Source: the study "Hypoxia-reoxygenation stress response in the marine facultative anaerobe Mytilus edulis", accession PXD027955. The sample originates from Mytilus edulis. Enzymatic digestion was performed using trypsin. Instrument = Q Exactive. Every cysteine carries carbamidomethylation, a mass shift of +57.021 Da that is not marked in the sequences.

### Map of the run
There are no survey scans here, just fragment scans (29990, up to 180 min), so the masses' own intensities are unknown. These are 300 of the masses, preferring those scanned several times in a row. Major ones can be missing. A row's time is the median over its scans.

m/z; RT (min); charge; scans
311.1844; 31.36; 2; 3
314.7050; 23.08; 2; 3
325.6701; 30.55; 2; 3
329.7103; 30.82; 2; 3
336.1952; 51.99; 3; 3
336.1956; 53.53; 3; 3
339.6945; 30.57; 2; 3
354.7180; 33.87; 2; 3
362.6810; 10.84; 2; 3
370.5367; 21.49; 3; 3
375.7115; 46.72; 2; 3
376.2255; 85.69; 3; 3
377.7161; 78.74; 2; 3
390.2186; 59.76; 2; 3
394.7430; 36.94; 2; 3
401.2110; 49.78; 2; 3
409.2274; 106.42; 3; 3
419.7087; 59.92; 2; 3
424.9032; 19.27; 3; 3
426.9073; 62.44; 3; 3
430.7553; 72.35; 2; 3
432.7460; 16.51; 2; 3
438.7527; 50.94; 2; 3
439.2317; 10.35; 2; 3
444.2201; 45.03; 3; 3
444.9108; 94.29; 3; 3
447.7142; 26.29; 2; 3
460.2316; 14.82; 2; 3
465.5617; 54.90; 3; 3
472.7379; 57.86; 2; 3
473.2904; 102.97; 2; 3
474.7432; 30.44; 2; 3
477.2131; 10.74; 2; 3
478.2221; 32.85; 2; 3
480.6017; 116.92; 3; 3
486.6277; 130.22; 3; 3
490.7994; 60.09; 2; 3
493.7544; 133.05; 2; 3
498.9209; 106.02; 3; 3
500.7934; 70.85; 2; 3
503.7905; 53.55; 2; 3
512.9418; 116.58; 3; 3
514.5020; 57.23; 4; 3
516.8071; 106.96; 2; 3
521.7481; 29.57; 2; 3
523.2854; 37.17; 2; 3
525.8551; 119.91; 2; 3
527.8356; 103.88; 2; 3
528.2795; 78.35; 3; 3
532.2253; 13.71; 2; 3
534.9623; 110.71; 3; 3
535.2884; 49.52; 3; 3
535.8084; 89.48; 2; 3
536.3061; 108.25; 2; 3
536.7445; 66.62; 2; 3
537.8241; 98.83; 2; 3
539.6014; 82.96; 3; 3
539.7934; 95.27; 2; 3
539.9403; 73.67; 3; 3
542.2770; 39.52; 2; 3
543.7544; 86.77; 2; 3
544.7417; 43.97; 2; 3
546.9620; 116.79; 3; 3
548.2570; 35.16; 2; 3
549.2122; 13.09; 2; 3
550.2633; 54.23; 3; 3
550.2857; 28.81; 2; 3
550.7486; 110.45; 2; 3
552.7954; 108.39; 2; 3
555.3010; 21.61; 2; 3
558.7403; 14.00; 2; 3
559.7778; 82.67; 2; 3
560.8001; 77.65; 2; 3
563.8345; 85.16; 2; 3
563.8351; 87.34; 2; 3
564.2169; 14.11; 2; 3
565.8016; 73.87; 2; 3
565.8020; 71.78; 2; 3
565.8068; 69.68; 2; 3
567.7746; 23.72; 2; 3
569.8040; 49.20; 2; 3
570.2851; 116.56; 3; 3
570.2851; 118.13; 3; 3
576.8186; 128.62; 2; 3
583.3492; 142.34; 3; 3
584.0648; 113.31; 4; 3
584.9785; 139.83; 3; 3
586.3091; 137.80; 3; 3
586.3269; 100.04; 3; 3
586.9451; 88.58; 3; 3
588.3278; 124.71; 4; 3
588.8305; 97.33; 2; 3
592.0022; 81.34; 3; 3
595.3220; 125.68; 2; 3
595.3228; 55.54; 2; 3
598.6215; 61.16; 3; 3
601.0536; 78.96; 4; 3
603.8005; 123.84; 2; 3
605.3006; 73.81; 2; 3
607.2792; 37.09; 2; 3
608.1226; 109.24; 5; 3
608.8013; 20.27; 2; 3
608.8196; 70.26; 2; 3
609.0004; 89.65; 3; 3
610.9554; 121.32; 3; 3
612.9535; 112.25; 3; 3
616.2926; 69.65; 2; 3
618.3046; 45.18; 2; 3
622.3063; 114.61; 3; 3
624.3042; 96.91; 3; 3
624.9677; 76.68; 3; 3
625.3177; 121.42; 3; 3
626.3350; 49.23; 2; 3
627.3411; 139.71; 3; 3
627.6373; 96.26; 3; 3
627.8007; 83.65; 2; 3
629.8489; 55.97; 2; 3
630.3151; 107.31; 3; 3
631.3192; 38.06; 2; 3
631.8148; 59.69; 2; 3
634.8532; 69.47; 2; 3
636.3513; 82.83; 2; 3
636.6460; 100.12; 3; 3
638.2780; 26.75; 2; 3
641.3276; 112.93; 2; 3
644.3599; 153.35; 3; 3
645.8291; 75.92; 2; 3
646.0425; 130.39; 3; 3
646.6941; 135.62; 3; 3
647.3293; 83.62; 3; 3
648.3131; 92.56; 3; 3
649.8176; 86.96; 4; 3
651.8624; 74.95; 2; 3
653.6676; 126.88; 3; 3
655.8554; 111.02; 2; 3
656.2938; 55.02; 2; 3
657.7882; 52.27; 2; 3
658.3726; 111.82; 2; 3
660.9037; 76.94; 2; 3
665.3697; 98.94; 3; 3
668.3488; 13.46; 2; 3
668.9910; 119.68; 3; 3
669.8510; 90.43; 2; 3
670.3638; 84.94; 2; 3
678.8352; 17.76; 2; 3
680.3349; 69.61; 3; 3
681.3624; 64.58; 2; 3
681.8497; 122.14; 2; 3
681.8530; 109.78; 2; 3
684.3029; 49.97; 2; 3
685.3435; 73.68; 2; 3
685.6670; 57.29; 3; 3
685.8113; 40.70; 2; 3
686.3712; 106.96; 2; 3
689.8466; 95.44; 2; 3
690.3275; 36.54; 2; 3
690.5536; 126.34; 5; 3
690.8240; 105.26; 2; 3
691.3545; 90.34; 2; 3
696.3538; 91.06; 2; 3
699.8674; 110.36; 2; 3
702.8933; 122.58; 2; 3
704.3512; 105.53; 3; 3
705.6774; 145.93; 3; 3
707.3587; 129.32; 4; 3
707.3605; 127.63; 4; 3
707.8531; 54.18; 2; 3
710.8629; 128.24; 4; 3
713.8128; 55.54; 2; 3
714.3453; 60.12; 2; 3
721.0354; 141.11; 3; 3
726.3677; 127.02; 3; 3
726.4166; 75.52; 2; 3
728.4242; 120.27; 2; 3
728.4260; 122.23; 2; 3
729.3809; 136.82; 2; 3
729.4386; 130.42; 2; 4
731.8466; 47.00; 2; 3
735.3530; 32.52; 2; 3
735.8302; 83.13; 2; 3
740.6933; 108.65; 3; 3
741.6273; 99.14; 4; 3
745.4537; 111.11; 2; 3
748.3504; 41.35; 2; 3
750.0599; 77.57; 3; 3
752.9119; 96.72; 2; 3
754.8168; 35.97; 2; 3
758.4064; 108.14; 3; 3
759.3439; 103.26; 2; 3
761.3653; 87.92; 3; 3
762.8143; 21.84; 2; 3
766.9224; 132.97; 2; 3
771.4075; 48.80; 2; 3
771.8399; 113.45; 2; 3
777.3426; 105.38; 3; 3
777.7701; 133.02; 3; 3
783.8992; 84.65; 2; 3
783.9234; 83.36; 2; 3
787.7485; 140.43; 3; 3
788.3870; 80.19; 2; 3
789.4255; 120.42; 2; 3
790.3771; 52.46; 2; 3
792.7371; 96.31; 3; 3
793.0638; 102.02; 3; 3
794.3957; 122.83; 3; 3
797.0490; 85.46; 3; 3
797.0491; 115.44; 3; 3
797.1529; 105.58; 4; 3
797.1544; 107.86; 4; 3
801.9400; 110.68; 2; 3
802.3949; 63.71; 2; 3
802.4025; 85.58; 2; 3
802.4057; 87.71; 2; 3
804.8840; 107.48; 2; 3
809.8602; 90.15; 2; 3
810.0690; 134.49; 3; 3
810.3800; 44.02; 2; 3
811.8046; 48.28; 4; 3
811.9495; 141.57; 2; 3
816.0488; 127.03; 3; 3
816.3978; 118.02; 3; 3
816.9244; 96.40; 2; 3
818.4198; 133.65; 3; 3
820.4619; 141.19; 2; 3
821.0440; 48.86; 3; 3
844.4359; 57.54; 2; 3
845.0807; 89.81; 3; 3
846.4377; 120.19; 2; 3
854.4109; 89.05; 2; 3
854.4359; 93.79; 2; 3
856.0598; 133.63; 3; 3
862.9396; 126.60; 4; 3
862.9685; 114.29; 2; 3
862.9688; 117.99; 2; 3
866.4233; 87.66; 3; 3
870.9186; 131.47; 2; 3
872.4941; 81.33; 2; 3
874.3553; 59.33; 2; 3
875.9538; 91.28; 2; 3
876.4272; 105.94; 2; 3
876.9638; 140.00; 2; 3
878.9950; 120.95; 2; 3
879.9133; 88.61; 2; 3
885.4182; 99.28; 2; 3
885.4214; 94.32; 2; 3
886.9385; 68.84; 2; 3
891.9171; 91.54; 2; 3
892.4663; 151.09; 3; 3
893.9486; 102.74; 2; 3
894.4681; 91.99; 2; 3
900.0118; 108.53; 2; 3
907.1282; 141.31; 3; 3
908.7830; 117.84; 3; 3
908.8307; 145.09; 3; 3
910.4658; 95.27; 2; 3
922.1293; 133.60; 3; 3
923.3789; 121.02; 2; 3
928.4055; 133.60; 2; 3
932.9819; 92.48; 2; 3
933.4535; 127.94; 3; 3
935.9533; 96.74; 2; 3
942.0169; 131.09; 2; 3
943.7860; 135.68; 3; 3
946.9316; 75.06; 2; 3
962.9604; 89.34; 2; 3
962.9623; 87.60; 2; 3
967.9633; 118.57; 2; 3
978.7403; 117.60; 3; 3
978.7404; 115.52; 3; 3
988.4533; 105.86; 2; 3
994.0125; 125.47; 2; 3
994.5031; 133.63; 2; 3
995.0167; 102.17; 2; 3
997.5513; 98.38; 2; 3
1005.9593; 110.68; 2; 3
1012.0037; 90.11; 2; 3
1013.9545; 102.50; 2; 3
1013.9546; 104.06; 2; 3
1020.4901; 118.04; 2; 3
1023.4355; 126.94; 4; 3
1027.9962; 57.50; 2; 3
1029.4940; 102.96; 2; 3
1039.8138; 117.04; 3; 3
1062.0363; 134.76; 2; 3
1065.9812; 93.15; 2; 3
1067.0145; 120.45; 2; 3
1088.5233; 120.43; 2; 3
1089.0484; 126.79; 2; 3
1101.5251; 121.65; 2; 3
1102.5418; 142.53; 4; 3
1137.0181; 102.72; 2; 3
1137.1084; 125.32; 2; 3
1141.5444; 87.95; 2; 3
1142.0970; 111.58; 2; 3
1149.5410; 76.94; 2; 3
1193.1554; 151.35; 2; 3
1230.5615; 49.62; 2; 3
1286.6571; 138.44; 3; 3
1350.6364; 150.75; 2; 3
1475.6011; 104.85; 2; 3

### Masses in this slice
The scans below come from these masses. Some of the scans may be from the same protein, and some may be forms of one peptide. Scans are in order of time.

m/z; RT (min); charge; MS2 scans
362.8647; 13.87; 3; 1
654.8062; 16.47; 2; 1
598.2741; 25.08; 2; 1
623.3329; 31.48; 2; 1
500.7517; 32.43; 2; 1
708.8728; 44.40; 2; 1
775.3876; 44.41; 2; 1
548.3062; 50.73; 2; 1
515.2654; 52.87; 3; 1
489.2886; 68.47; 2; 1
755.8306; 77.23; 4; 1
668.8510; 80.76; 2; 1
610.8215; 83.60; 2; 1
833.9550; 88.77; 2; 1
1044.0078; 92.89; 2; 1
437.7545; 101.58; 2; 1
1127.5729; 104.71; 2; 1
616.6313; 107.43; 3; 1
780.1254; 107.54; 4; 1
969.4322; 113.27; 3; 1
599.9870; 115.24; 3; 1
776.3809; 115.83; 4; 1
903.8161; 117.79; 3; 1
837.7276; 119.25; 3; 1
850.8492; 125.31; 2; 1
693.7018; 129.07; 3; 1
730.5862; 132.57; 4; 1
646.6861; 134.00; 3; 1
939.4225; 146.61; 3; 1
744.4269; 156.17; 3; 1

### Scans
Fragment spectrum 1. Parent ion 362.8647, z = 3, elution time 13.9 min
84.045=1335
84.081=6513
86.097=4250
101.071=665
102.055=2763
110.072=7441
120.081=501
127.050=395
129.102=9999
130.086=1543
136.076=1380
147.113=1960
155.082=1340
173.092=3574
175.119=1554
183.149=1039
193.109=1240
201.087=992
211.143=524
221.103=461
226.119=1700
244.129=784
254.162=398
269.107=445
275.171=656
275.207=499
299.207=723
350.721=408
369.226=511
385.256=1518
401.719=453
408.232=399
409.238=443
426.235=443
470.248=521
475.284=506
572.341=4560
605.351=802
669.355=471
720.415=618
Identified fragments:
147.113 → y1 +K
275.171 → y3 +GA
475.284 → y5 +LS
572.341 → y6 +P
350.721 → y7 2+ +K
408.232 → y8 2+ +D
201.087 → b2 +AE
129.102 → y1-H2O
130.086 → y1-NH3
173.092 → a2
244.129 → a3
426.235 → int(PLSGA)
84.045 → E-H2O immonium
84.081 → K-NH3 immonium
86.097 → L/I immonium
102.055 → E immonium
Interpretation: AEADKPLSGAK (near certain, 99%)
Source protein: Adenosylhomocysteinase (MEDL_33591, A0A8S3SIQ8)

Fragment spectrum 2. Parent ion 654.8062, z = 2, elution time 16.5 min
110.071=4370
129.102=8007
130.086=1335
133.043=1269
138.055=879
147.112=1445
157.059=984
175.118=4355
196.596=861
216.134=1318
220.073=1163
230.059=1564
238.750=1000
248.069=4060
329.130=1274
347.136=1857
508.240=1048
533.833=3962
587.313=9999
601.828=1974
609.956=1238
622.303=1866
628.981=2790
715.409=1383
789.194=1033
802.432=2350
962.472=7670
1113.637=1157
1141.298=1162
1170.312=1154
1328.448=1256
Identified fragments:
175.118 → y1 +R
587.313 → y5
715.409 → y6 +K
802.432 → y7 +S
962.472 → y8 +C
248.069 → b2 +CS
347.136 → b3 +V
230.059 → b2-H2O
329.130 → b3-H2O
133.043 → a1
220.073 → a2
216.134 → int(SK)
Interpretation: CSVCSKPVTDR (near certain, 99%)
Source protein: LPP (MEDL_60952, A0A8S3UU64)

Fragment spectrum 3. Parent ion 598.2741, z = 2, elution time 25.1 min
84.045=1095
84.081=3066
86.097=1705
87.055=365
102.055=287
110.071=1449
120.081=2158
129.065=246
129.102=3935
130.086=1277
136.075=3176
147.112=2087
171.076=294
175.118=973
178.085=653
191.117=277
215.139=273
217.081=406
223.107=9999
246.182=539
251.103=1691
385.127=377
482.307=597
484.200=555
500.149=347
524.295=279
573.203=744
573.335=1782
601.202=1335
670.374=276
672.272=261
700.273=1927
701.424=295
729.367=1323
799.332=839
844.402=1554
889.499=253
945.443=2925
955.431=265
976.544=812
Identified fragments:
147.112 → y1 +K
246.182 → y2 +V
482.307 → y4 +HV
729.367 → y6 +SC
844.402 → y7 +D
945.443 → y8 +T
251.103 → b2 +SY
129.102 → y1-H2O
130.086 → y1-NH3
223.107 → a2
217.081 → int(TD)
385.127 → int(SCH)
484.200 → int(SCHV)
84.081 → K-NH3 immonium
110.071 → H immonium
136.075 → Y immonium
Interpretation: SYTDSCHVVK (near certain, 99%)
Source protein: DOCK9_10_11 (MEDL_69289, A0A8S3VSX7)

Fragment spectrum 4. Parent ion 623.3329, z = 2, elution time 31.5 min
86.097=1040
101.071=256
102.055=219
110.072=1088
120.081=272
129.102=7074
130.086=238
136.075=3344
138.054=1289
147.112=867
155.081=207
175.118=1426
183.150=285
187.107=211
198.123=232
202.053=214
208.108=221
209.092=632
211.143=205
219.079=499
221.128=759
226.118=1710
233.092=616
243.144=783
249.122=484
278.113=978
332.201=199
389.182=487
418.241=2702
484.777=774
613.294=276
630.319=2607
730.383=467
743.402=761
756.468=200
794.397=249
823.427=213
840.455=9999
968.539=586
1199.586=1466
Identified fragments:
175.118 → y1 +R
418.241 → y4 +GSV
630.319 → y6 +PD
743.402 → y7 +L
840.455 → y8 +P
484.777 → y9 2+ +K
278.113 → b2 +YN
613.294 → y6-NH3
823.427 → y8-NH3
389.182 → b3-NH3
183.150 → int(PL-CO)
187.107 → int(SV)
211.143 → int(PL)
243.144 → int(NK)
86.097 → L/I immonium
136.075 → Y immonium
Interpretation: YNKPLPDGSVR (near certain, 99%)
Source protein: Nicastrin (MEDL_16307, A0A8S3R3I6)

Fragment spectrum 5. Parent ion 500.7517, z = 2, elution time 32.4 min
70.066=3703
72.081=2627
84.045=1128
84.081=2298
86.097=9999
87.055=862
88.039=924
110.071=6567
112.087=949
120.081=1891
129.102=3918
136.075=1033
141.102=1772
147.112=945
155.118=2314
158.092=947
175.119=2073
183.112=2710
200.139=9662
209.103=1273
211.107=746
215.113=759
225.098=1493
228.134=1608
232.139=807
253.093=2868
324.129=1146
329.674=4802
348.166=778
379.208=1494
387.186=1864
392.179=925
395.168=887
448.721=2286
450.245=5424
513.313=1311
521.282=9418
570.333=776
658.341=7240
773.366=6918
Identified fragments:
175.119 → y1 +R
232.139 → y2 +G
379.208 → y3 +F
450.245 → y4 +A
521.282 → y5 +A
658.341 → y6 +H
329.674 → y6 2+
773.366 → y7 +D
387.186 → y7 2+
228.134 → b2 +NI
158.092 → y1-NH3
215.113 → y2-NH3
211.107 → b2-NH3
87.055 → a1
200.139 → a2
209.103 → int(HA)
225.098 → int(DH-CO)
253.093 → int(DH)
324.129 → int(DHA)
395.168 → int(DHAA)
86.097 → L/I immonium
88.039 → D immonium
110.071 → H immonium
112.087 → R-NH3 immonium
120.081 → F immonium
Interpretation: NIDHAAFGR (near certain, 99%)
Source protein: Adenosylhomocysteinase (MEDL_33591, A0A8S3SIQ8)

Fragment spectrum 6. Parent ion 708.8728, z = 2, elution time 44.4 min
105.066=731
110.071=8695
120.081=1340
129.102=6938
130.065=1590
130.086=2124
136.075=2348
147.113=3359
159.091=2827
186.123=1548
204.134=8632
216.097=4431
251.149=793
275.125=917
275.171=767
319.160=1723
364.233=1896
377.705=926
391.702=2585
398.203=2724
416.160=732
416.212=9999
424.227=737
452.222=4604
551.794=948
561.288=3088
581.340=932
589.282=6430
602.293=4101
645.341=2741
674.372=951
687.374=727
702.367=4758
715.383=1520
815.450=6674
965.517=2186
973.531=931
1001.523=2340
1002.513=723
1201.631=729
Identified fragments:
147.113 → y1 +K
204.134 → y2 +G
319.160 → y3 +D
416.212 → y4 +P
602.293 → y5 +W
965.517 → y8 +HII
551.794 → y9 2+ +H
216.097 → b2 +SQ
452.222 → b4 +VH
589.282 → b5 +H
702.367 → b6 +I
815.450 → b7 +I
1001.523 → b8 +W
129.102 → y1-H2O
130.086 → y1-NH3
186.123 → y2-H2O
398.203 → y4-H2O
424.227 → a4
561.288 → a5
674.372 → a6
973.531 → a8
251.149 → int(HI)
275.125 → int(HH)
364.233 → int(HII)
110.071 → H immonium
159.091 → W immonium
Interpretation: SQVHHIIWPDGK (near certain, 99%)
Source protein: Adenosylhomocysteinase (MEDL_33591, A0A8S3SIQ8)

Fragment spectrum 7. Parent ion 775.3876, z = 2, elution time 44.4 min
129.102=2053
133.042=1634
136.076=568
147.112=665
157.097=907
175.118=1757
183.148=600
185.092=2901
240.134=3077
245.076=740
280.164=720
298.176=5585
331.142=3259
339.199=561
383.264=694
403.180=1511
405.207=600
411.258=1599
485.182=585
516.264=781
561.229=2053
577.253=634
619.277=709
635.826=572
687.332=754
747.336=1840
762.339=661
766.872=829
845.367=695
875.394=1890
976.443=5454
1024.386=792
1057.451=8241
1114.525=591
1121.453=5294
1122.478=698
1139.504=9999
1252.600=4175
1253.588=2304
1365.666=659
Identified fragments:
175.118 → y1 +R
619.277 → y6
747.336 → y7 +Q
875.394 → y8 +Q
976.443 → y9 +T
1139.504 → y10 +Y
1365.666 → y12 +II
185.092 → b2 +SP
298.176 → b3 +I
411.258 → b4 +I
1122.478 → y10-NH3
280.164 → b3-H2O
157.097 → a2
383.264 → a4
766.872 → prec-NH3 2+
136.076 → Y immonium
Interpretation: SPIIYTQQNSGGER (near certain, 99%)
Source protein: LPP (MEDL_60952, A0A8S3UU64)

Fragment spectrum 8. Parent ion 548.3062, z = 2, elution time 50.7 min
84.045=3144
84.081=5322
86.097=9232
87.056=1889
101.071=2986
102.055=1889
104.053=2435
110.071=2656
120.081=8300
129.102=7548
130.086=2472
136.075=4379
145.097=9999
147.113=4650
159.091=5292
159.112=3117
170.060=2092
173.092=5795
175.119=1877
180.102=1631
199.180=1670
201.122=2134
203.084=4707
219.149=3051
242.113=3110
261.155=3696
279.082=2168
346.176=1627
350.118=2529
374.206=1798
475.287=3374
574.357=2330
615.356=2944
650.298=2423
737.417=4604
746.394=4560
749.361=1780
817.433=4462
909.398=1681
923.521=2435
Identified fragments:
147.113 → y1 +K
261.155 → y2 +N
475.287 → y4 +TI
574.357 → y5 +V
737.417 → y6 +Y
923.521 → y8 +SV
173.092 → b2 +TA
129.102 → y1-H2O
130.086 → y1-NH3
242.113 → b3-H2O
145.097 → a2
201.122 → int(VT)
84.081 → K-NH3 immonium
86.097 → L/I immonium
87.056 → N immonium
136.075 → Y immonium
Interpretation: TASVYVTINK (near certain, 99%)
Source protein: CUB domain-containing protein (MEDL_17712, A0A8S3R355)

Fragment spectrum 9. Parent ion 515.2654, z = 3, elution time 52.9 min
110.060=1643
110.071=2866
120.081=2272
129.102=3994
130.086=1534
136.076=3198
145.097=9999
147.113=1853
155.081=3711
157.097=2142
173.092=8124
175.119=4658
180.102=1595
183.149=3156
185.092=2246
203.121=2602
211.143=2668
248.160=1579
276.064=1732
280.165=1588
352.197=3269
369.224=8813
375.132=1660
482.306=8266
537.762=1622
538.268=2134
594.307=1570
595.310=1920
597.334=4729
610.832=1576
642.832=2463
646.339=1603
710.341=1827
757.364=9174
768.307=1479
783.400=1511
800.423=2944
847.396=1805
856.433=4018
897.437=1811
Identified fragments:
147.113 → y1 +K
248.160 → y2 +T
595.310 → y5 +LSM[Oxidation]
710.341 → y6 +D
847.396 → y7 +H
537.762 → y9 2+ +LN
594.307 → y10 2+ +L
642.832 → y11 2+ +P
173.092 → b2 +AT
129.102 → y1-H2O
130.086 → y1-NH3
646.339 → y6-CH4SO
783.400 → y7-CH4SO
897.437 → y8-CH4SO
610.832 → y11-CH4SO 2+
155.081 → b2-H2O
145.097 → a2
110.071 → H immonium
538.268 → y9 2+ isotope
Interpretation: ATSPLLNHDLSM[Oxidation]TK (near certain, 99%)
Source protein: CUB domain-containing protein (MEDL_17712, A0A8S3R355)
Likely co-fragmented peptide: TAVCDIPPR (2+, m/z 514.76): y1 175.119, y3 369.224, y4 482.306, y5 597.334, y6 757.364, y7 856.433

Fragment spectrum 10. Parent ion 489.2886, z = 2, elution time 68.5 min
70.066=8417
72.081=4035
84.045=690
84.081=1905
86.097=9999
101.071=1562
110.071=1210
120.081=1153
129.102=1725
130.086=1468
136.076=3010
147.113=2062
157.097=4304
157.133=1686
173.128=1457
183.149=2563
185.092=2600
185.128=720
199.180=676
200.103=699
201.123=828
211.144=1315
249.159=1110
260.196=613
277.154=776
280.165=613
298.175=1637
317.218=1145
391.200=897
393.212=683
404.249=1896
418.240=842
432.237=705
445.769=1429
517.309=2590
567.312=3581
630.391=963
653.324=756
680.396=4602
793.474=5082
Identified fragments:
147.113 → y1 +K
260.196 → y2 +L
317.218 → y3 +G
404.249 → y4 +S
567.312 → y5 +Y
680.396 → y6 +L
793.474 → y7 +L
445.769 → y8 2+ +P
185.092 → b2 +SP
298.175 → b3 +L
129.102 → y1-H2O
130.086 → y1-NH3
280.165 → b3-H2O
157.097 → a2
183.149 → int(PL-CO)
211.144 → int(PL)
249.159 → int(LY-CO)
277.154 → int(LY)
70.066 → P immonium
84.081 → K-NH3 immonium
86.097 → L/I immonium
136.076 → Y immonium
Interpretation: SPLLYSGLK (near certain, 99%)
Source protein: CUB domain-containing protein (MEDL_17712, A0A8S3R355)

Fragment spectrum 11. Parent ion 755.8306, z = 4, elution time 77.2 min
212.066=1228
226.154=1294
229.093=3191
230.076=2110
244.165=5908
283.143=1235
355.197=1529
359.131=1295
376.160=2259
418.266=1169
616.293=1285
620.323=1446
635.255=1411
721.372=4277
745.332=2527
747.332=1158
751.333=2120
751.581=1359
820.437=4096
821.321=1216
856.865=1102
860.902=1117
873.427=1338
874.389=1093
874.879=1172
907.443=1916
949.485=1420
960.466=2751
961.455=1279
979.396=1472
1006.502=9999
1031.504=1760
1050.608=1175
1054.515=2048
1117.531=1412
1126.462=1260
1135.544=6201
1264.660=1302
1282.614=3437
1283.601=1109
Identified fragments:
244.165 → y2 +PK
616.293 → y5 +NEE
745.332 → y6 +E
873.427 → y7 +K
960.466 → y8 +S
1031.504 → y9 +A
874.389 → y15 2+
226.154 → y2-H2O
355.197 → y3-H2O
635.255 → b7-H2O
821.321 → b8-H2O
979.396 → b10-H2O
1126.462 → b11-H2O
856.865 → b16-H2O 2+
751.333 → prec-NH3 4+
751.581 → prec-NH3 4+ isotope
Interpretation: EGSGAHNWGTFKDDLDEEASKENEEPK as its M+1 isotope (likely, 75%); EGSGAHN[Deamidated]WGTFKDDLDEEASKENEEPK (long shot, 15%)
Source protein: SERBP1 (MEDL_24695, A0A8S3RNN3)

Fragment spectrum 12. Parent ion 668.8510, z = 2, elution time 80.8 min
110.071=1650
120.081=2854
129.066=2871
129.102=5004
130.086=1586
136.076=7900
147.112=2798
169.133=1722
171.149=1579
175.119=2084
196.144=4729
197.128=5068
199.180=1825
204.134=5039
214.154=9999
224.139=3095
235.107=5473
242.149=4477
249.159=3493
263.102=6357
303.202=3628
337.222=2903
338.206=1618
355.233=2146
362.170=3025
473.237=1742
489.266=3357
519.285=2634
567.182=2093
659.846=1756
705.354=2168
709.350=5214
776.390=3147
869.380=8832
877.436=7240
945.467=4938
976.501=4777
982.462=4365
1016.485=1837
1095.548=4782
Identified fragments:
147.112 → y1 +K
204.134 → y2 +G
303.202 → y3 +V
489.266 → y5 +GE
709.350 → y7 +GY
869.380 → y8 +C
982.462 → y9 +I
1095.548 → y10 +L
242.149 → b2 +QI
355.233 → b3 +L
129.102 → y1-H2O
130.086 → y1-NH3
224.139 → b2-H2O
337.222 → b3-H2O
338.206 → b3-NH3
1016.485 → b9-H2O
214.154 → a2
659.846 → prec-H2O 2+
136.076 → Y immonium
Interpretation: QILICGYGEVGK (near certain, 99%)
Source protein: Adenosylhomocysteinase (MEDL_33591, A0A8S3SIQ8)

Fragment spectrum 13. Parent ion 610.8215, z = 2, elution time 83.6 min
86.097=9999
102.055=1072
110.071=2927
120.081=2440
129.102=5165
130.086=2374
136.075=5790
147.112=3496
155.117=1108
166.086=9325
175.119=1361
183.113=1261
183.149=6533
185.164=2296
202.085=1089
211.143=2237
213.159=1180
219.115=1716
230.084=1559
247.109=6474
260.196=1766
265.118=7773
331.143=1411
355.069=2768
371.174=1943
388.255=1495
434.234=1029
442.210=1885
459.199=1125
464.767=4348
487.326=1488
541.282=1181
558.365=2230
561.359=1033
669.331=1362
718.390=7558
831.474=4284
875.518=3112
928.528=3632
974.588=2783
Identified fragments:
147.112 → y1 +K
260.196 → y2 +L
388.255 → y3 +Q
487.326 → y4 +V
558.365 → y5 +A
718.390 → y6 +C
831.474 → y7 +L
928.528 → y8 +P
464.767 → y8 2+
129.102 → y1-H2O
130.086 → y1-NH3
102.055 → a1
265.118 → a2
183.149 → int(PL-CO)
211.143 → int(PL)
331.143 → int(CAV)
371.174 → int(PLC)
442.210 → int(PLCA)
459.199 → int(CAVQ)
541.282 → int(PLCAV)
86.097 → L/I immonium
136.075 → Y immonium
Interpretation: EYPLCAVQLK (near certain, 99%)
Source protein: Nicastrin (MEDL_16307, A0A8S3R3I6)

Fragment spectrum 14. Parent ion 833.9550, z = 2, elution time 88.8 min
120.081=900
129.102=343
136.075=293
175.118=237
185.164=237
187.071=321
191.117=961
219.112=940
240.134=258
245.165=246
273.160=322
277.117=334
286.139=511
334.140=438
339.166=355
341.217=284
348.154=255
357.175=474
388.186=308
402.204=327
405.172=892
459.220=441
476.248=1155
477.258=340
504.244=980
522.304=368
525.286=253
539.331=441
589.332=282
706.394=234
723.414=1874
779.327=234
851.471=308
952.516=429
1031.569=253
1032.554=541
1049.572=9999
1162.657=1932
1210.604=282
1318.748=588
Identified fragments: none made
Interpretation: unassigned

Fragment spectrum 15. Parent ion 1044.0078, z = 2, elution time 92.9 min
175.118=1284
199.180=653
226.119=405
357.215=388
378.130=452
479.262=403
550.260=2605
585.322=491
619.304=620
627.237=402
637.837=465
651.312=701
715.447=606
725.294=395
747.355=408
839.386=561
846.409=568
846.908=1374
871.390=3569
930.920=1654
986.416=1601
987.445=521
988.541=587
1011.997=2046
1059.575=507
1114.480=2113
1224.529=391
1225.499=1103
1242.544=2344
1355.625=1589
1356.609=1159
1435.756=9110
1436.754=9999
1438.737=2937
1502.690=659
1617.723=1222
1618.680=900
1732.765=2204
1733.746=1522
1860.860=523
Identified fragments: none made
Interpretation: none found

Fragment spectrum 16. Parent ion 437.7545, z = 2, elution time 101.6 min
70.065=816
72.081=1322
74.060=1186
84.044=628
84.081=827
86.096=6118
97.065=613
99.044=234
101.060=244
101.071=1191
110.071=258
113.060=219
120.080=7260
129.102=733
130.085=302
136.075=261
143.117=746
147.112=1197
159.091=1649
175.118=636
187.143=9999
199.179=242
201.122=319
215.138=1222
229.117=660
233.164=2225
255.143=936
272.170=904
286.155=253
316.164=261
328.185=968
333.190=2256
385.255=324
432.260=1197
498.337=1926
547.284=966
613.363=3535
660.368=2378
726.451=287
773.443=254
Identified fragments:
147.112 → y1 +K
333.190 → y2 +W
432.260 → y3 +V
547.284 → y4 +D
660.368 → y5 +L
215.138 → b2 +TL
129.102 → y1-H2O
130.085 → y1-NH3
316.164 → y2-NH3
74.060 → a1
187.143 → a2
201.122 → int(LD-CO)
229.117 → int(LD)
286.155 → int(VW)
328.185 → int(LDV)
72.081 → V immonium
84.081 → K-NH3 immonium
86.096 → L/I immonium
159.091 → W immonium
Interpretation: TLLDVWK (near certain, 99%)
Source protein: ARHGAP12_27 (MEDL_5908, A0A8S3Q5G0)

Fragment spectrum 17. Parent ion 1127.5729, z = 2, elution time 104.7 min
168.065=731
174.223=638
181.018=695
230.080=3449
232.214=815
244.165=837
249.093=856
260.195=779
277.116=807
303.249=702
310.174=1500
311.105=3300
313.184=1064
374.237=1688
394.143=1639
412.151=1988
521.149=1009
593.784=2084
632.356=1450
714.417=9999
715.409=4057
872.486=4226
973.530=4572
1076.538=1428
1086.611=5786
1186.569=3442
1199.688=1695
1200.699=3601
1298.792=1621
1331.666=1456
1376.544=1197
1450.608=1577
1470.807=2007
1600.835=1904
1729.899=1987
Identified fragments: none made
Interpretation: unknown
A peptide near this m/z would explain some peaks: YM[Oxidation]TLEEGDVILTGTPSGVGGLK (2+, m/z 1127.07): y2 260.195, b2 311.105, y4 374.237, b3 412.151, y8 714.417, y10 872.486, y11 973.530, y12 1086.611, y16 1470.807

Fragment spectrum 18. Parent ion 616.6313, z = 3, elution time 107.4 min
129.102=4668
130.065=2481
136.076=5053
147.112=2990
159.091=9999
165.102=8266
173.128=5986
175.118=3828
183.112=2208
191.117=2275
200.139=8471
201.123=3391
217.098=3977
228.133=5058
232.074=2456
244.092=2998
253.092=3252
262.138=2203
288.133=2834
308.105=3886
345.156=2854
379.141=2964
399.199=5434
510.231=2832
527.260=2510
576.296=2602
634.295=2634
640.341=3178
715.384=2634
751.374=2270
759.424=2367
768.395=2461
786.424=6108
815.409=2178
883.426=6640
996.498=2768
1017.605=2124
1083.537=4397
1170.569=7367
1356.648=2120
Identified fragments:
147.112 → y1 +K
262.138 → y2 +D
399.199 → y3 +H
527.260 → y4 +Q
640.341 → y5 +L
768.395 → y6 +Q
883.426 → y7 +D
996.498 → y8 +L
1083.537 → y9 +S
1170.569 → y10 +S
1356.648 → y11 +W
308.105 → b2 +FC
379.141 → b3 +A
129.102 → y1-H2O
510.231 → y4-NH3
751.374 → y6-NH3
173.128 → int(SL-CO)
183.112 → int(SL-H2O)
201.123 → int(SL)
232.074 → int(CA)
244.092 → int(DQ)
253.092 → int(HD)
345.156 → int(CAL)
159.091 → W immonium
Interpretation: FCALWSSLDQLQHDK (near certain, 99%)
Source protein: protein-tyrosine-phosphatase (MEDL_35517, A0A8S3SVN4)

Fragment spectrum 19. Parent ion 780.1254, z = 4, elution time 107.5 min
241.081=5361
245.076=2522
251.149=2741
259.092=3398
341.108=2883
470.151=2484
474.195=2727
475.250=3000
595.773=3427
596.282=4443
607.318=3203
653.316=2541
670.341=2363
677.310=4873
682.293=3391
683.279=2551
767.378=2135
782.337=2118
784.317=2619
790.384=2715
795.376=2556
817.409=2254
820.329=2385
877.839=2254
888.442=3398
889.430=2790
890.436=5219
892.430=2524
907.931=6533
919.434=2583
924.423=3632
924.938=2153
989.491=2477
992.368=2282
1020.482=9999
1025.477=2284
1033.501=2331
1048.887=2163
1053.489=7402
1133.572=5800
Identified fragments:
475.250 → y4
677.310 → y6 +SD
790.384 → y7 +L
919.434 → y8 +E
1020.482 → y9 +T
1133.572 → y10 +L
907.931 → y16 2+
683.279 → b5
782.337 → b6 +V
1053.489 → b9 +ASL
595.773 → b10 2+ +H
924.423 → b16 2+
989.491 → b9-CH4SO
245.076 → int(DE)
251.149 → int(LH)
474.195 → int(PNFD)
682.293 → int(PNFDAH)
Interpretation: KM[Oxidation]DEYVASLHLPNFDAHLTELSDEQAK (very likely, 90%)
Source protein: Adenosylhomocysteinase (MEDL_33591, A0A8S3SIQ8)

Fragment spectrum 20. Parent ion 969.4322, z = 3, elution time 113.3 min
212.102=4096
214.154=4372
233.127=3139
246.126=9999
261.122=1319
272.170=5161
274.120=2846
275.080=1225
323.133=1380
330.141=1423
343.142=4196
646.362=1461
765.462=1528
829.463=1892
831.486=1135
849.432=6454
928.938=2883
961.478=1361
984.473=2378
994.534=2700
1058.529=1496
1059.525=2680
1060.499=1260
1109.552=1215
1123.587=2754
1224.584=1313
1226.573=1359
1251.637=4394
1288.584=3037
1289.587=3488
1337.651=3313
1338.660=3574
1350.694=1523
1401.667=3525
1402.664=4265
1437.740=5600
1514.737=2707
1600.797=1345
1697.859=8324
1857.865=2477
Identified fragments:
829.463 → y7
1058.529 → y10 +GGD
1288.584 → y12 +DD
1401.667 → y13 +L
1514.737 → y14 +I
928.938 → y17 2+ +PNM
274.120 → b2 +CI
765.462 → y7-CH4SO
984.473 → y9-NH3
994.534 → y10-CH4SO
1109.552 → y11-CH4SO
1224.584 → y12-CH4SO
246.126 → a2
343.142 → int(PNM)
1059.525 → y10 isotope
1289.587 → y12 isotope
1402.664 → y13 isotope
Interpretation: CINCEGWQPNMILDDGGDATHLM[Oxidation]LK as its M+2 isotope (likely, 80%); something else (long shot, 20%)
Source protein: Adenosylhomocysteinase (MEDL_33591, A0A8S3SIQ8), if the peptide is right

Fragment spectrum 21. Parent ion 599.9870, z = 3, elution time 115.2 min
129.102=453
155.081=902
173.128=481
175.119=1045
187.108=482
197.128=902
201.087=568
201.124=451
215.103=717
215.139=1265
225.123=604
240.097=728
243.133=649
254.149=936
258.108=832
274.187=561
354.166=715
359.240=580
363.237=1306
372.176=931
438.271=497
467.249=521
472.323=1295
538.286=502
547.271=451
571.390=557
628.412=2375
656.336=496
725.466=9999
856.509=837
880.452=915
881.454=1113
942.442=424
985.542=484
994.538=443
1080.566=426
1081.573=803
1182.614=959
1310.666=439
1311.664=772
Identified fragments:
175.119 → y1 +R
359.240 → y3 +AL
472.323 → y4 +I
571.390 → y5 +V
628.412 → y6 +G
725.466 → y7 +P
363.237 → y7 2+
856.509 → y8 +M
985.542 → y9 +E
243.133 → b2 +EI
372.176 → b3 +E
942.442 → b8
225.123 → b2-H2O
354.166 → b3-H2O
467.249 → b4-H2O
538.286 → b5-H2O
215.139 → a2
155.081 → int(PG)
201.087 → int(AE)
240.097 → int(EQ-H2O)
254.149 → int(PGV)
258.108 → int(EQ)
438.271 → int(PGVIA)
Interpretation: EIEIAEQEMPGVIALR (near certain, 99%)
Source protein: Adenosylhomocysteinase (MEDL_33591, A0A8S3SIQ8)

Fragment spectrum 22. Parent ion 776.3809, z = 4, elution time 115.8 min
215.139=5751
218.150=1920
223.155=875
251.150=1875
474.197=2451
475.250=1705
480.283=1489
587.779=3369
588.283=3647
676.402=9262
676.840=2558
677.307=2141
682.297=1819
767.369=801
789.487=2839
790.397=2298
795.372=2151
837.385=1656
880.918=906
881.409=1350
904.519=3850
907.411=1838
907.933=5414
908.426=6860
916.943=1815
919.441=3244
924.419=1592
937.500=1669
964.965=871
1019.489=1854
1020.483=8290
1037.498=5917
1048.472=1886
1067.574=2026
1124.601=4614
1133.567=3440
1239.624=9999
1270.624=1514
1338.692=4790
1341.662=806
Identified fragments:
218.150 → y2 +AK
475.250 → y4 +EQ
677.307 → y6 +SD
790.397 → y7 +L
919.441 → y8 +E
1020.483 → y9 +T
1133.567 → y10 +L
1270.624 → y11 +H
1341.662 → y12 +A
907.933 → y16 2+
837.385 → b7
924.419 → b8 +S
1037.498 → b9 +L
587.779 → b10 2+ +H
880.918 → b15 2+
1019.489 → b9-H2O
474.197 → int(PNFD)
682.297 → int(PNFDAH)
588.283 → b10 2+ isotope
Interpretation: KMDEYVASLHLPNFDAHLTELSDEQAK as its M+1 isotope (likely, 75%); KMDEYVASLHLPN[Deamidated]FDAHLTELSDEQAK (long shot, 25%)
Source protein: Adenosylhomocysteinase (MEDL_33591, A0A8S3SIQ8)

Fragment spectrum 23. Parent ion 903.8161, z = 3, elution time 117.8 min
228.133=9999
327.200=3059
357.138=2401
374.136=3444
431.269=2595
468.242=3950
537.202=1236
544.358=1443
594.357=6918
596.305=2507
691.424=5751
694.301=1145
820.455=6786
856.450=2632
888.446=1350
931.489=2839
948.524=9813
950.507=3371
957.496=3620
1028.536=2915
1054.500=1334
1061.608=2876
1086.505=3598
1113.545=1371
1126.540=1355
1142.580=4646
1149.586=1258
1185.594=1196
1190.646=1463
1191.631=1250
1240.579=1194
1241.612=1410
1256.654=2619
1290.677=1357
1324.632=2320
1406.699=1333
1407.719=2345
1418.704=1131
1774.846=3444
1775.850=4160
Identified fragments:
468.242 → y4
596.305 → y5 +Q
856.450 → y7 +FL
957.496 → y8 +T
1028.536 → y9 +A
1142.580 → y10 +N
1418.704 → y12 +YI
1774.846 → y16
228.133 → b2 +VQ
1290.677 → b13
1149.586 → b22 2+
327.200 → int(PTK)
357.138 → int(PGSD)
594.357 → int(PTKPGI)
1775.850 → y16 isotope
Interpretation: VQIPTKPGIPGSDYINATFLQGYTK as its M+1 isotope (very likely, 90%)
Source protein: protein-tyrosine-phosphatase (MEDL_35517, A0A8S3SVN4)

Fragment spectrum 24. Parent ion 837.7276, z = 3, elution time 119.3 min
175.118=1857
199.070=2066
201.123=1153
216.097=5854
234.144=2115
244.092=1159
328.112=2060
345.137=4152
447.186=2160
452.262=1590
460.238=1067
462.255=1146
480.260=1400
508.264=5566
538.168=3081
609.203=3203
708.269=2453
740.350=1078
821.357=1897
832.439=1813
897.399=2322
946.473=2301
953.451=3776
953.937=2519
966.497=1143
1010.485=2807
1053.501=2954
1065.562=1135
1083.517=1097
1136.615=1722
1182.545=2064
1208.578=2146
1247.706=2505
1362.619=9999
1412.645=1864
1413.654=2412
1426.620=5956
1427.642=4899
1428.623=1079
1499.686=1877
Identified fragments:
175.118 → y1 +R
508.264 → y3 +FW
1053.501 → y8
1182.545 → y9 +E
1426.620 → y11 +PM[Oxidation]
953.451 → y15 2+
1083.517 → y17 2+ +FI
216.097 → b2 +TN
345.137 → b3 +E
1362.619 → y11-CH4SO
1499.686 → y12-CH4SO
199.070 → b2-NH3
328.112 → b3-NH3
Interpretation: TNEFILTQHPM[Oxidation]ESTIEDFWR as its M+1 isotope (very likely, 85%); something else (long shot, 15%)
Source protein: protein-tyrosine-phosphatase (MEDL_35517, A0A8S3SVN4)

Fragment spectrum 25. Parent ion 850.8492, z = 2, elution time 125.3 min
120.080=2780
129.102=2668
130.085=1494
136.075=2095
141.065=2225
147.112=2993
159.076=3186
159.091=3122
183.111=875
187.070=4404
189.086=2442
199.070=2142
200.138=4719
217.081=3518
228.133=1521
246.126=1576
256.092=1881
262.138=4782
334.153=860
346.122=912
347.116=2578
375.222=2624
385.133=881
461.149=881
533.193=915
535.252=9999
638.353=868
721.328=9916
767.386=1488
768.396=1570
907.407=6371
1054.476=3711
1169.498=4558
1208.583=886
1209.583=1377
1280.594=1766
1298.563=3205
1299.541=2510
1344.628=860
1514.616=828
Identified fragments:
147.112 → y1 +K
262.138 → y2 +D
375.222 → y3 +I
535.252 → y4 +C
721.328 → y5 +W
907.407 → y6 +W
1054.476 → y7 +F
1169.498 → y8 +D
1514.616 → y11 +SEE
187.070 → b2 +GE
129.102 → y1-H2O
130.085 → y1-NH3
256.092 → b3-H2O
385.133 → b4-H2O
159.076 → a2
189.086 → int(ES-CO)
199.070 → int(ES-H2O)
217.081 → int(ES)
334.153 → int(FW)
346.122 → int(ESE)
347.116 → int(WC)
461.149 → int(SEED)
533.193 → int(WWC)
120.080 → F immonium
159.091 → W immonium
Interpretation: GESEEDFWWCIDK (near certain, 99%)
Source protein: Adenosylhomocysteinase (MEDL_33591, A0A8S3SIQ8)

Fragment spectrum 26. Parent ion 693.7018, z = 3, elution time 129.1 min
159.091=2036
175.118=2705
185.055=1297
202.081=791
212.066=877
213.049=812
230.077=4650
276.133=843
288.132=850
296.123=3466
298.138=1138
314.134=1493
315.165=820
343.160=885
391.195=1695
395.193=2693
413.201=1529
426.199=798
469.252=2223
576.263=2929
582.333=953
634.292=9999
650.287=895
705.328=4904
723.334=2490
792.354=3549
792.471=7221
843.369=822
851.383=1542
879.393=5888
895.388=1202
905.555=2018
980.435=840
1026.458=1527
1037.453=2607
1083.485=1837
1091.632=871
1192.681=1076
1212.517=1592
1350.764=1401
Identified fragments:
469.252 → y4
582.333 → y5 +L
792.471 → y7 +PL
905.555 → y8 +L
1091.632 → y9 +W
1192.681 → y10 +T
230.077 → b2 +DN
343.160 → b3 +I
212.066 → b2-H2O
213.049 → b2-NH3
202.081 → a2
315.165 → a3
159.091 → W immonium
Interpretation: DNIESAVGTTWLPLLHQGK (near certain, 99%)
Source protein: DOCK9_10_11 (MEDL_69289, A0A8S3VSX7)

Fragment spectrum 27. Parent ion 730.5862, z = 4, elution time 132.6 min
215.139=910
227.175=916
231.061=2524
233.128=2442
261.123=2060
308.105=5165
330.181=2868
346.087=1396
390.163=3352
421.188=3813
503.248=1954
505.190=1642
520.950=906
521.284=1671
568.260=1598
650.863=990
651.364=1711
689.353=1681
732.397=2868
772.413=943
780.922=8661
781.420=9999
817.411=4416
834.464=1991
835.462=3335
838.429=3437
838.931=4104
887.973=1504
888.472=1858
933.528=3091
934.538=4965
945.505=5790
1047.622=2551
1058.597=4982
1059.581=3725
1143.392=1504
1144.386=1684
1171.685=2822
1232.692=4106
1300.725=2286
Identified fragments:
689.353 → y5
817.411 → y6 +Q
945.505 → y7 +K
1058.597 → y8 +L
1171.685 → y9 +I
1300.725 → y10 +E
650.863 → y10 2+
732.397 → y11 2+ +Y
780.922 → y12 2+ +P
520.950 → y12 3+
838.429 → y13 2+ +D
887.973 → y14 2+ +V
308.105 → b2 +FC
421.188 → b3 +L
568.260 → b4 +F
1143.392 → b9
521.284 → y8-NH3 2+
772.413 → y12-NH3 2+
227.175 → int(IL)
231.061 → int(DD)
233.128 → int(PY-CO)
261.123 → int(PY)
346.087 → int(DDD)
390.163 → int(PYE)
503.248 → int(PYEI)
505.190 → int(DPYE)
651.364 → y10 2+ isotope
781.420 → y12 2+ isotope
838.931 → y13 2+ isotope
888.472 → y14 2+ isotope
1144.386 → b9 isotope
Interpretation: FCLFDDDDDVDPYEILKQEEQKR as its M+2 isotope (near certain, 99%)
Source protein: SERBP1 (MEDL_24695, A0A8S3RNN3)

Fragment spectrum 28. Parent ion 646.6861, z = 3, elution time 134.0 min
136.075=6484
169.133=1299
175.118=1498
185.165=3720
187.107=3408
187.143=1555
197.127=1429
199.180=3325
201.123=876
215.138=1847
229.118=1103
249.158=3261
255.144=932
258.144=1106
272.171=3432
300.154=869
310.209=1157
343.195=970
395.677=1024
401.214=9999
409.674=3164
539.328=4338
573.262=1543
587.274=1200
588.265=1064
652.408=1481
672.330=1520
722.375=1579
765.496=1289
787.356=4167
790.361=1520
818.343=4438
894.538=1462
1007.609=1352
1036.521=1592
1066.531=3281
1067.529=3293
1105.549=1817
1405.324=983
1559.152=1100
Identified fragments:
175.118 → y1 +R
272.171 → y2 +P
539.328 → y5 +GPI
652.408 → y6 +L
765.496 → y7 +L
894.538 → y8 +E
1007.609 → y9 +I
818.343 → b7
409.674 → b7 2+
587.274 → b10 2+ +IIE
255.144 → y2-NH3
Interpretation: DEDHIAHIIELLGPIPR (near certain, 99%)
Source protein: non-specific serine/threonine protein kinase (MEDL_31644, A0A8S3SG46)

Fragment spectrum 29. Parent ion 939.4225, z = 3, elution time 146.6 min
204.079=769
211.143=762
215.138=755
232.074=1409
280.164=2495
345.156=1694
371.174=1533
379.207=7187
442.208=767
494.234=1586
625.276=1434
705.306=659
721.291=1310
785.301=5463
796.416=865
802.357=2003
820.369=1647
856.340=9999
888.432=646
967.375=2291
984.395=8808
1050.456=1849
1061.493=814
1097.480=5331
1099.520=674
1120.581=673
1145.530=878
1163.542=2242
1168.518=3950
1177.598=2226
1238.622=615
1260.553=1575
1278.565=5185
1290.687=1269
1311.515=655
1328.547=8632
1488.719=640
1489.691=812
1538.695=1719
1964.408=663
Identified fragments:
379.207 → y3 +GFR
494.234 → y4 +D
625.276 → y5 +M
785.301 → y6 +C
856.340 → y7 +A
984.395 → y8 +Q
1097.480 → y9 +L
1168.518 → y10 +A
1328.547 → y11 +C
1538.695 → y13 +PI
721.291 → b7
820.369 → b8 +V
1050.456 → b10 +TE
1163.542 → b11 +I
1278.565 → b12 +D
1488.719 → b14 +PI
967.375 → y8-NH3
1311.515 → y11-NH3
802.357 → b8-H2O
1145.530 → b11-H2O
1260.553 → b12-H2O
204.079 → int(CA-CO)
211.143 → int(PI)
232.074 → int(CA)
345.156 → int(ICA)
371.174 → int(PIC)
442.208 → int(PICA)
Interpretation: GLGCSVM[Oxidation]VTEIDPICALQACMDGFR (near certain, 99%)
Source protein: Adenosylhomocysteinase (MEDL_33591, A0A8S3SIQ8)

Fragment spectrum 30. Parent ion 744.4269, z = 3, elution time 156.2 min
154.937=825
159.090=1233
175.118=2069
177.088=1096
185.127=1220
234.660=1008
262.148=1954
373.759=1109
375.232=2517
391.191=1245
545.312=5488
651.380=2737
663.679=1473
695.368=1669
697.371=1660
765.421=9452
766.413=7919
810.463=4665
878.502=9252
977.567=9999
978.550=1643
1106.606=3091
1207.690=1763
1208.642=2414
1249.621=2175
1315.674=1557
Identified fragments:
175.118 → y1 +R
262.148 → y2 +S
375.232 → y3 +I
651.380 → y5 +YL
765.421 → y6 +N
878.502 → y7 +L
977.567 → y8 +V
1106.606 → y9 +E
185.127 → b2 +LA
697.371 → b8
810.463 → b9 +I
391.191 → int(LNY)
Interpretation: LAGPTSVAILTTEVLNYLISR (near certain, 99%)
Source protein: RSPRY1 (MEDL_32315, A0A8S3SE68)

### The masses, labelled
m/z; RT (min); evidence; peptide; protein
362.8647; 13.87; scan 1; AEADKPLSGAK; Adenosylhomocysteinase (A0A8S3SIQ8)
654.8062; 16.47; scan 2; CSVCSKPVTDR; LPP (A0A8S3UU64)
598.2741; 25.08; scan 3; SYTDSCHVVK; DOCK9_10_11 (A0A8S3VSX7)
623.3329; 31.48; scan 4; YNKPLPDGSVR; Nicastrin (A0A8S3R3I6)
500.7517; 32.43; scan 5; NIDHAAFGR; Adenosylhomocysteinase (A0A8S3SIQ8)
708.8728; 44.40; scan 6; SQVHHIIWPDGK; Adenosylhomocysteinase (A0A8S3SIQ8)
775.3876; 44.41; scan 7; SPIIYTQQNSGGER; LPP (A0A8S3UU64)
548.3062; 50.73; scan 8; TASVYVTINK; CUB domain-containing protein (A0A8S3R355)
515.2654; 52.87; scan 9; ATSPLLNHDLSM[Oxidation]TK; CUB domain-containing protein (A0A8S3R355)
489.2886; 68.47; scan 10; SPLLYSGLK; CUB domain-containing protein (A0A8S3R355)
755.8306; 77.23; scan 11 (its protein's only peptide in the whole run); EGSGAHNWGTFKDDLDEEASKENEEPK as its M+1 isotope (uncertain); SERBP1 (A0A8S3RNN3) (rests on one peptide)
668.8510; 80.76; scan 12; QILICGYGEVGK; Adenosylhomocysteinase (A0A8S3SIQ8)
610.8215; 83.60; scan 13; EYPLCAVQLK; Nicastrin (A0A8S3R3I6)
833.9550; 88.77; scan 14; no label; -
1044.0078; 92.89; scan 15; no label; -
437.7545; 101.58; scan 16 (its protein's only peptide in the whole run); TLLDVWK; ARHGAP12_27 (A0A8S3Q5G0) (rests on one peptide)
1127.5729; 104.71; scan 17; no label; -
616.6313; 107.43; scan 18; FCALWSSLDQLQHDK; protein-tyrosine-phosphatase (A0A8S3SVN4)
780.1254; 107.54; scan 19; KM[Oxidation]DEYVASLHLPNFDAHLTELSDEQAK; Adenosylhomocysteinase (A0A8S3SIQ8)
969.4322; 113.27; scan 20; CINCEGWQPNMILDDGGDATHLM[Oxidation]LK as its M+2 isotope (uncertain); Adenosylhomocysteinase (A0A8S3SIQ8), if the peptide is right
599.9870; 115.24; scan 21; EIEIAEQEMPGVIALR; Adenosylhomocysteinase (A0A8S3SIQ8)
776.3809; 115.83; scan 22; KMDEYVASLHLPNFDAHLTELSDEQAK as its M+1 isotope (uncertain); Adenosylhomocysteinase (A0A8S3SIQ8)
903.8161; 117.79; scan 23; VQIPTKPGIPGSDYINATFLQGYTK as its M+1 isotope; protein-tyrosine-phosphatase (A0A8S3SVN4)
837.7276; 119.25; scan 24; TNEFILTQHPM[Oxidation]ESTIEDFWR as its M+1 isotope; protein-tyrosine-phosphatase (A0A8S3SVN4)
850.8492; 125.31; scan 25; GESEEDFWWCIDK; Adenosylhomocysteinase (A0A8S3SIQ8)
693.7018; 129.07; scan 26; DNIESAVGTTWLPLLHQGK; DOCK9_10_11 (A0A8S3VSX7)
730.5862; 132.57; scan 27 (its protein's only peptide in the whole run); FCLFDDDDDVDPYEILKQEEQKR as its M+2 isotope; SERBP1 (A0A8S3RNN3) (rests on one peptide)
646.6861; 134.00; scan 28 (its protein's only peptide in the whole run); DEDHIAHIIELLGPIPR; non-specific serine/threonine protein kinase (A0A8S3SG46) (rests on one peptide)
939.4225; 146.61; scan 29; GLGCSVM[Oxidation]VTEIDPICALQACMDGFR; Adenosylhomocysteinase (A0A8S3SIQ8)
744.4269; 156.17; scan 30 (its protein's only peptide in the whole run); LAGPTSVAILTTEVLNYLISR; RSPRY1 (A0A8S3SE68) (rests on one peptide)

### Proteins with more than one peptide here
- Scans 1, 5, 6, 12, 19, 21, 22, 25 and 29: 8 peptides of Adenosylhomocysteinase (MEDL_33591, A0A8S3SIQ8). These scans cover residues 32-40, 42-57, 60-70, 125-137, 236-247, 255-279, 344-355 and 410-436 of its 453 residues. Scan 20 may belong here too.
- Scans 2 and 7: 2 peptides of LPP (MEDL_60952, A0A8S3UU64). These scans cover residues 263-276 and 402-412 of its 614 residues.
- Scans 3 and 26: 2 peptides of DOCK9_10_11 (MEDL_69289, A0A8S3VSX7). These scans cover residues 108-117 and 720-738 of its 2043 residues.
- Scans 4 and 13: 2 peptides of Nicastrin (MEDL_16307, A0A8S3R3I6). These scans cover residues 193-213 of its 682 residues.
- Scans 8, 9 and 10: 3 peptides of CUB domain-containing protein (MEDL_17712, A0A8S3R355). These scans cover residues 550-558, 755-764 and 900-913 of its 1043 residues.
- Scans 11 and 27: 2 peptides of SERBP1 (MEDL_24695, A0A8S3RNN3). These scans cover residues 13-35 and 189-215 of its 325 residues.
- Scans 18, 23 and 24: 3 peptides of protein-tyrosine-phosphatase (MEDL_35517, A0A8S3SVN4). These scans cover residues 979-1023 and 1175-1189 of its 1287 residues.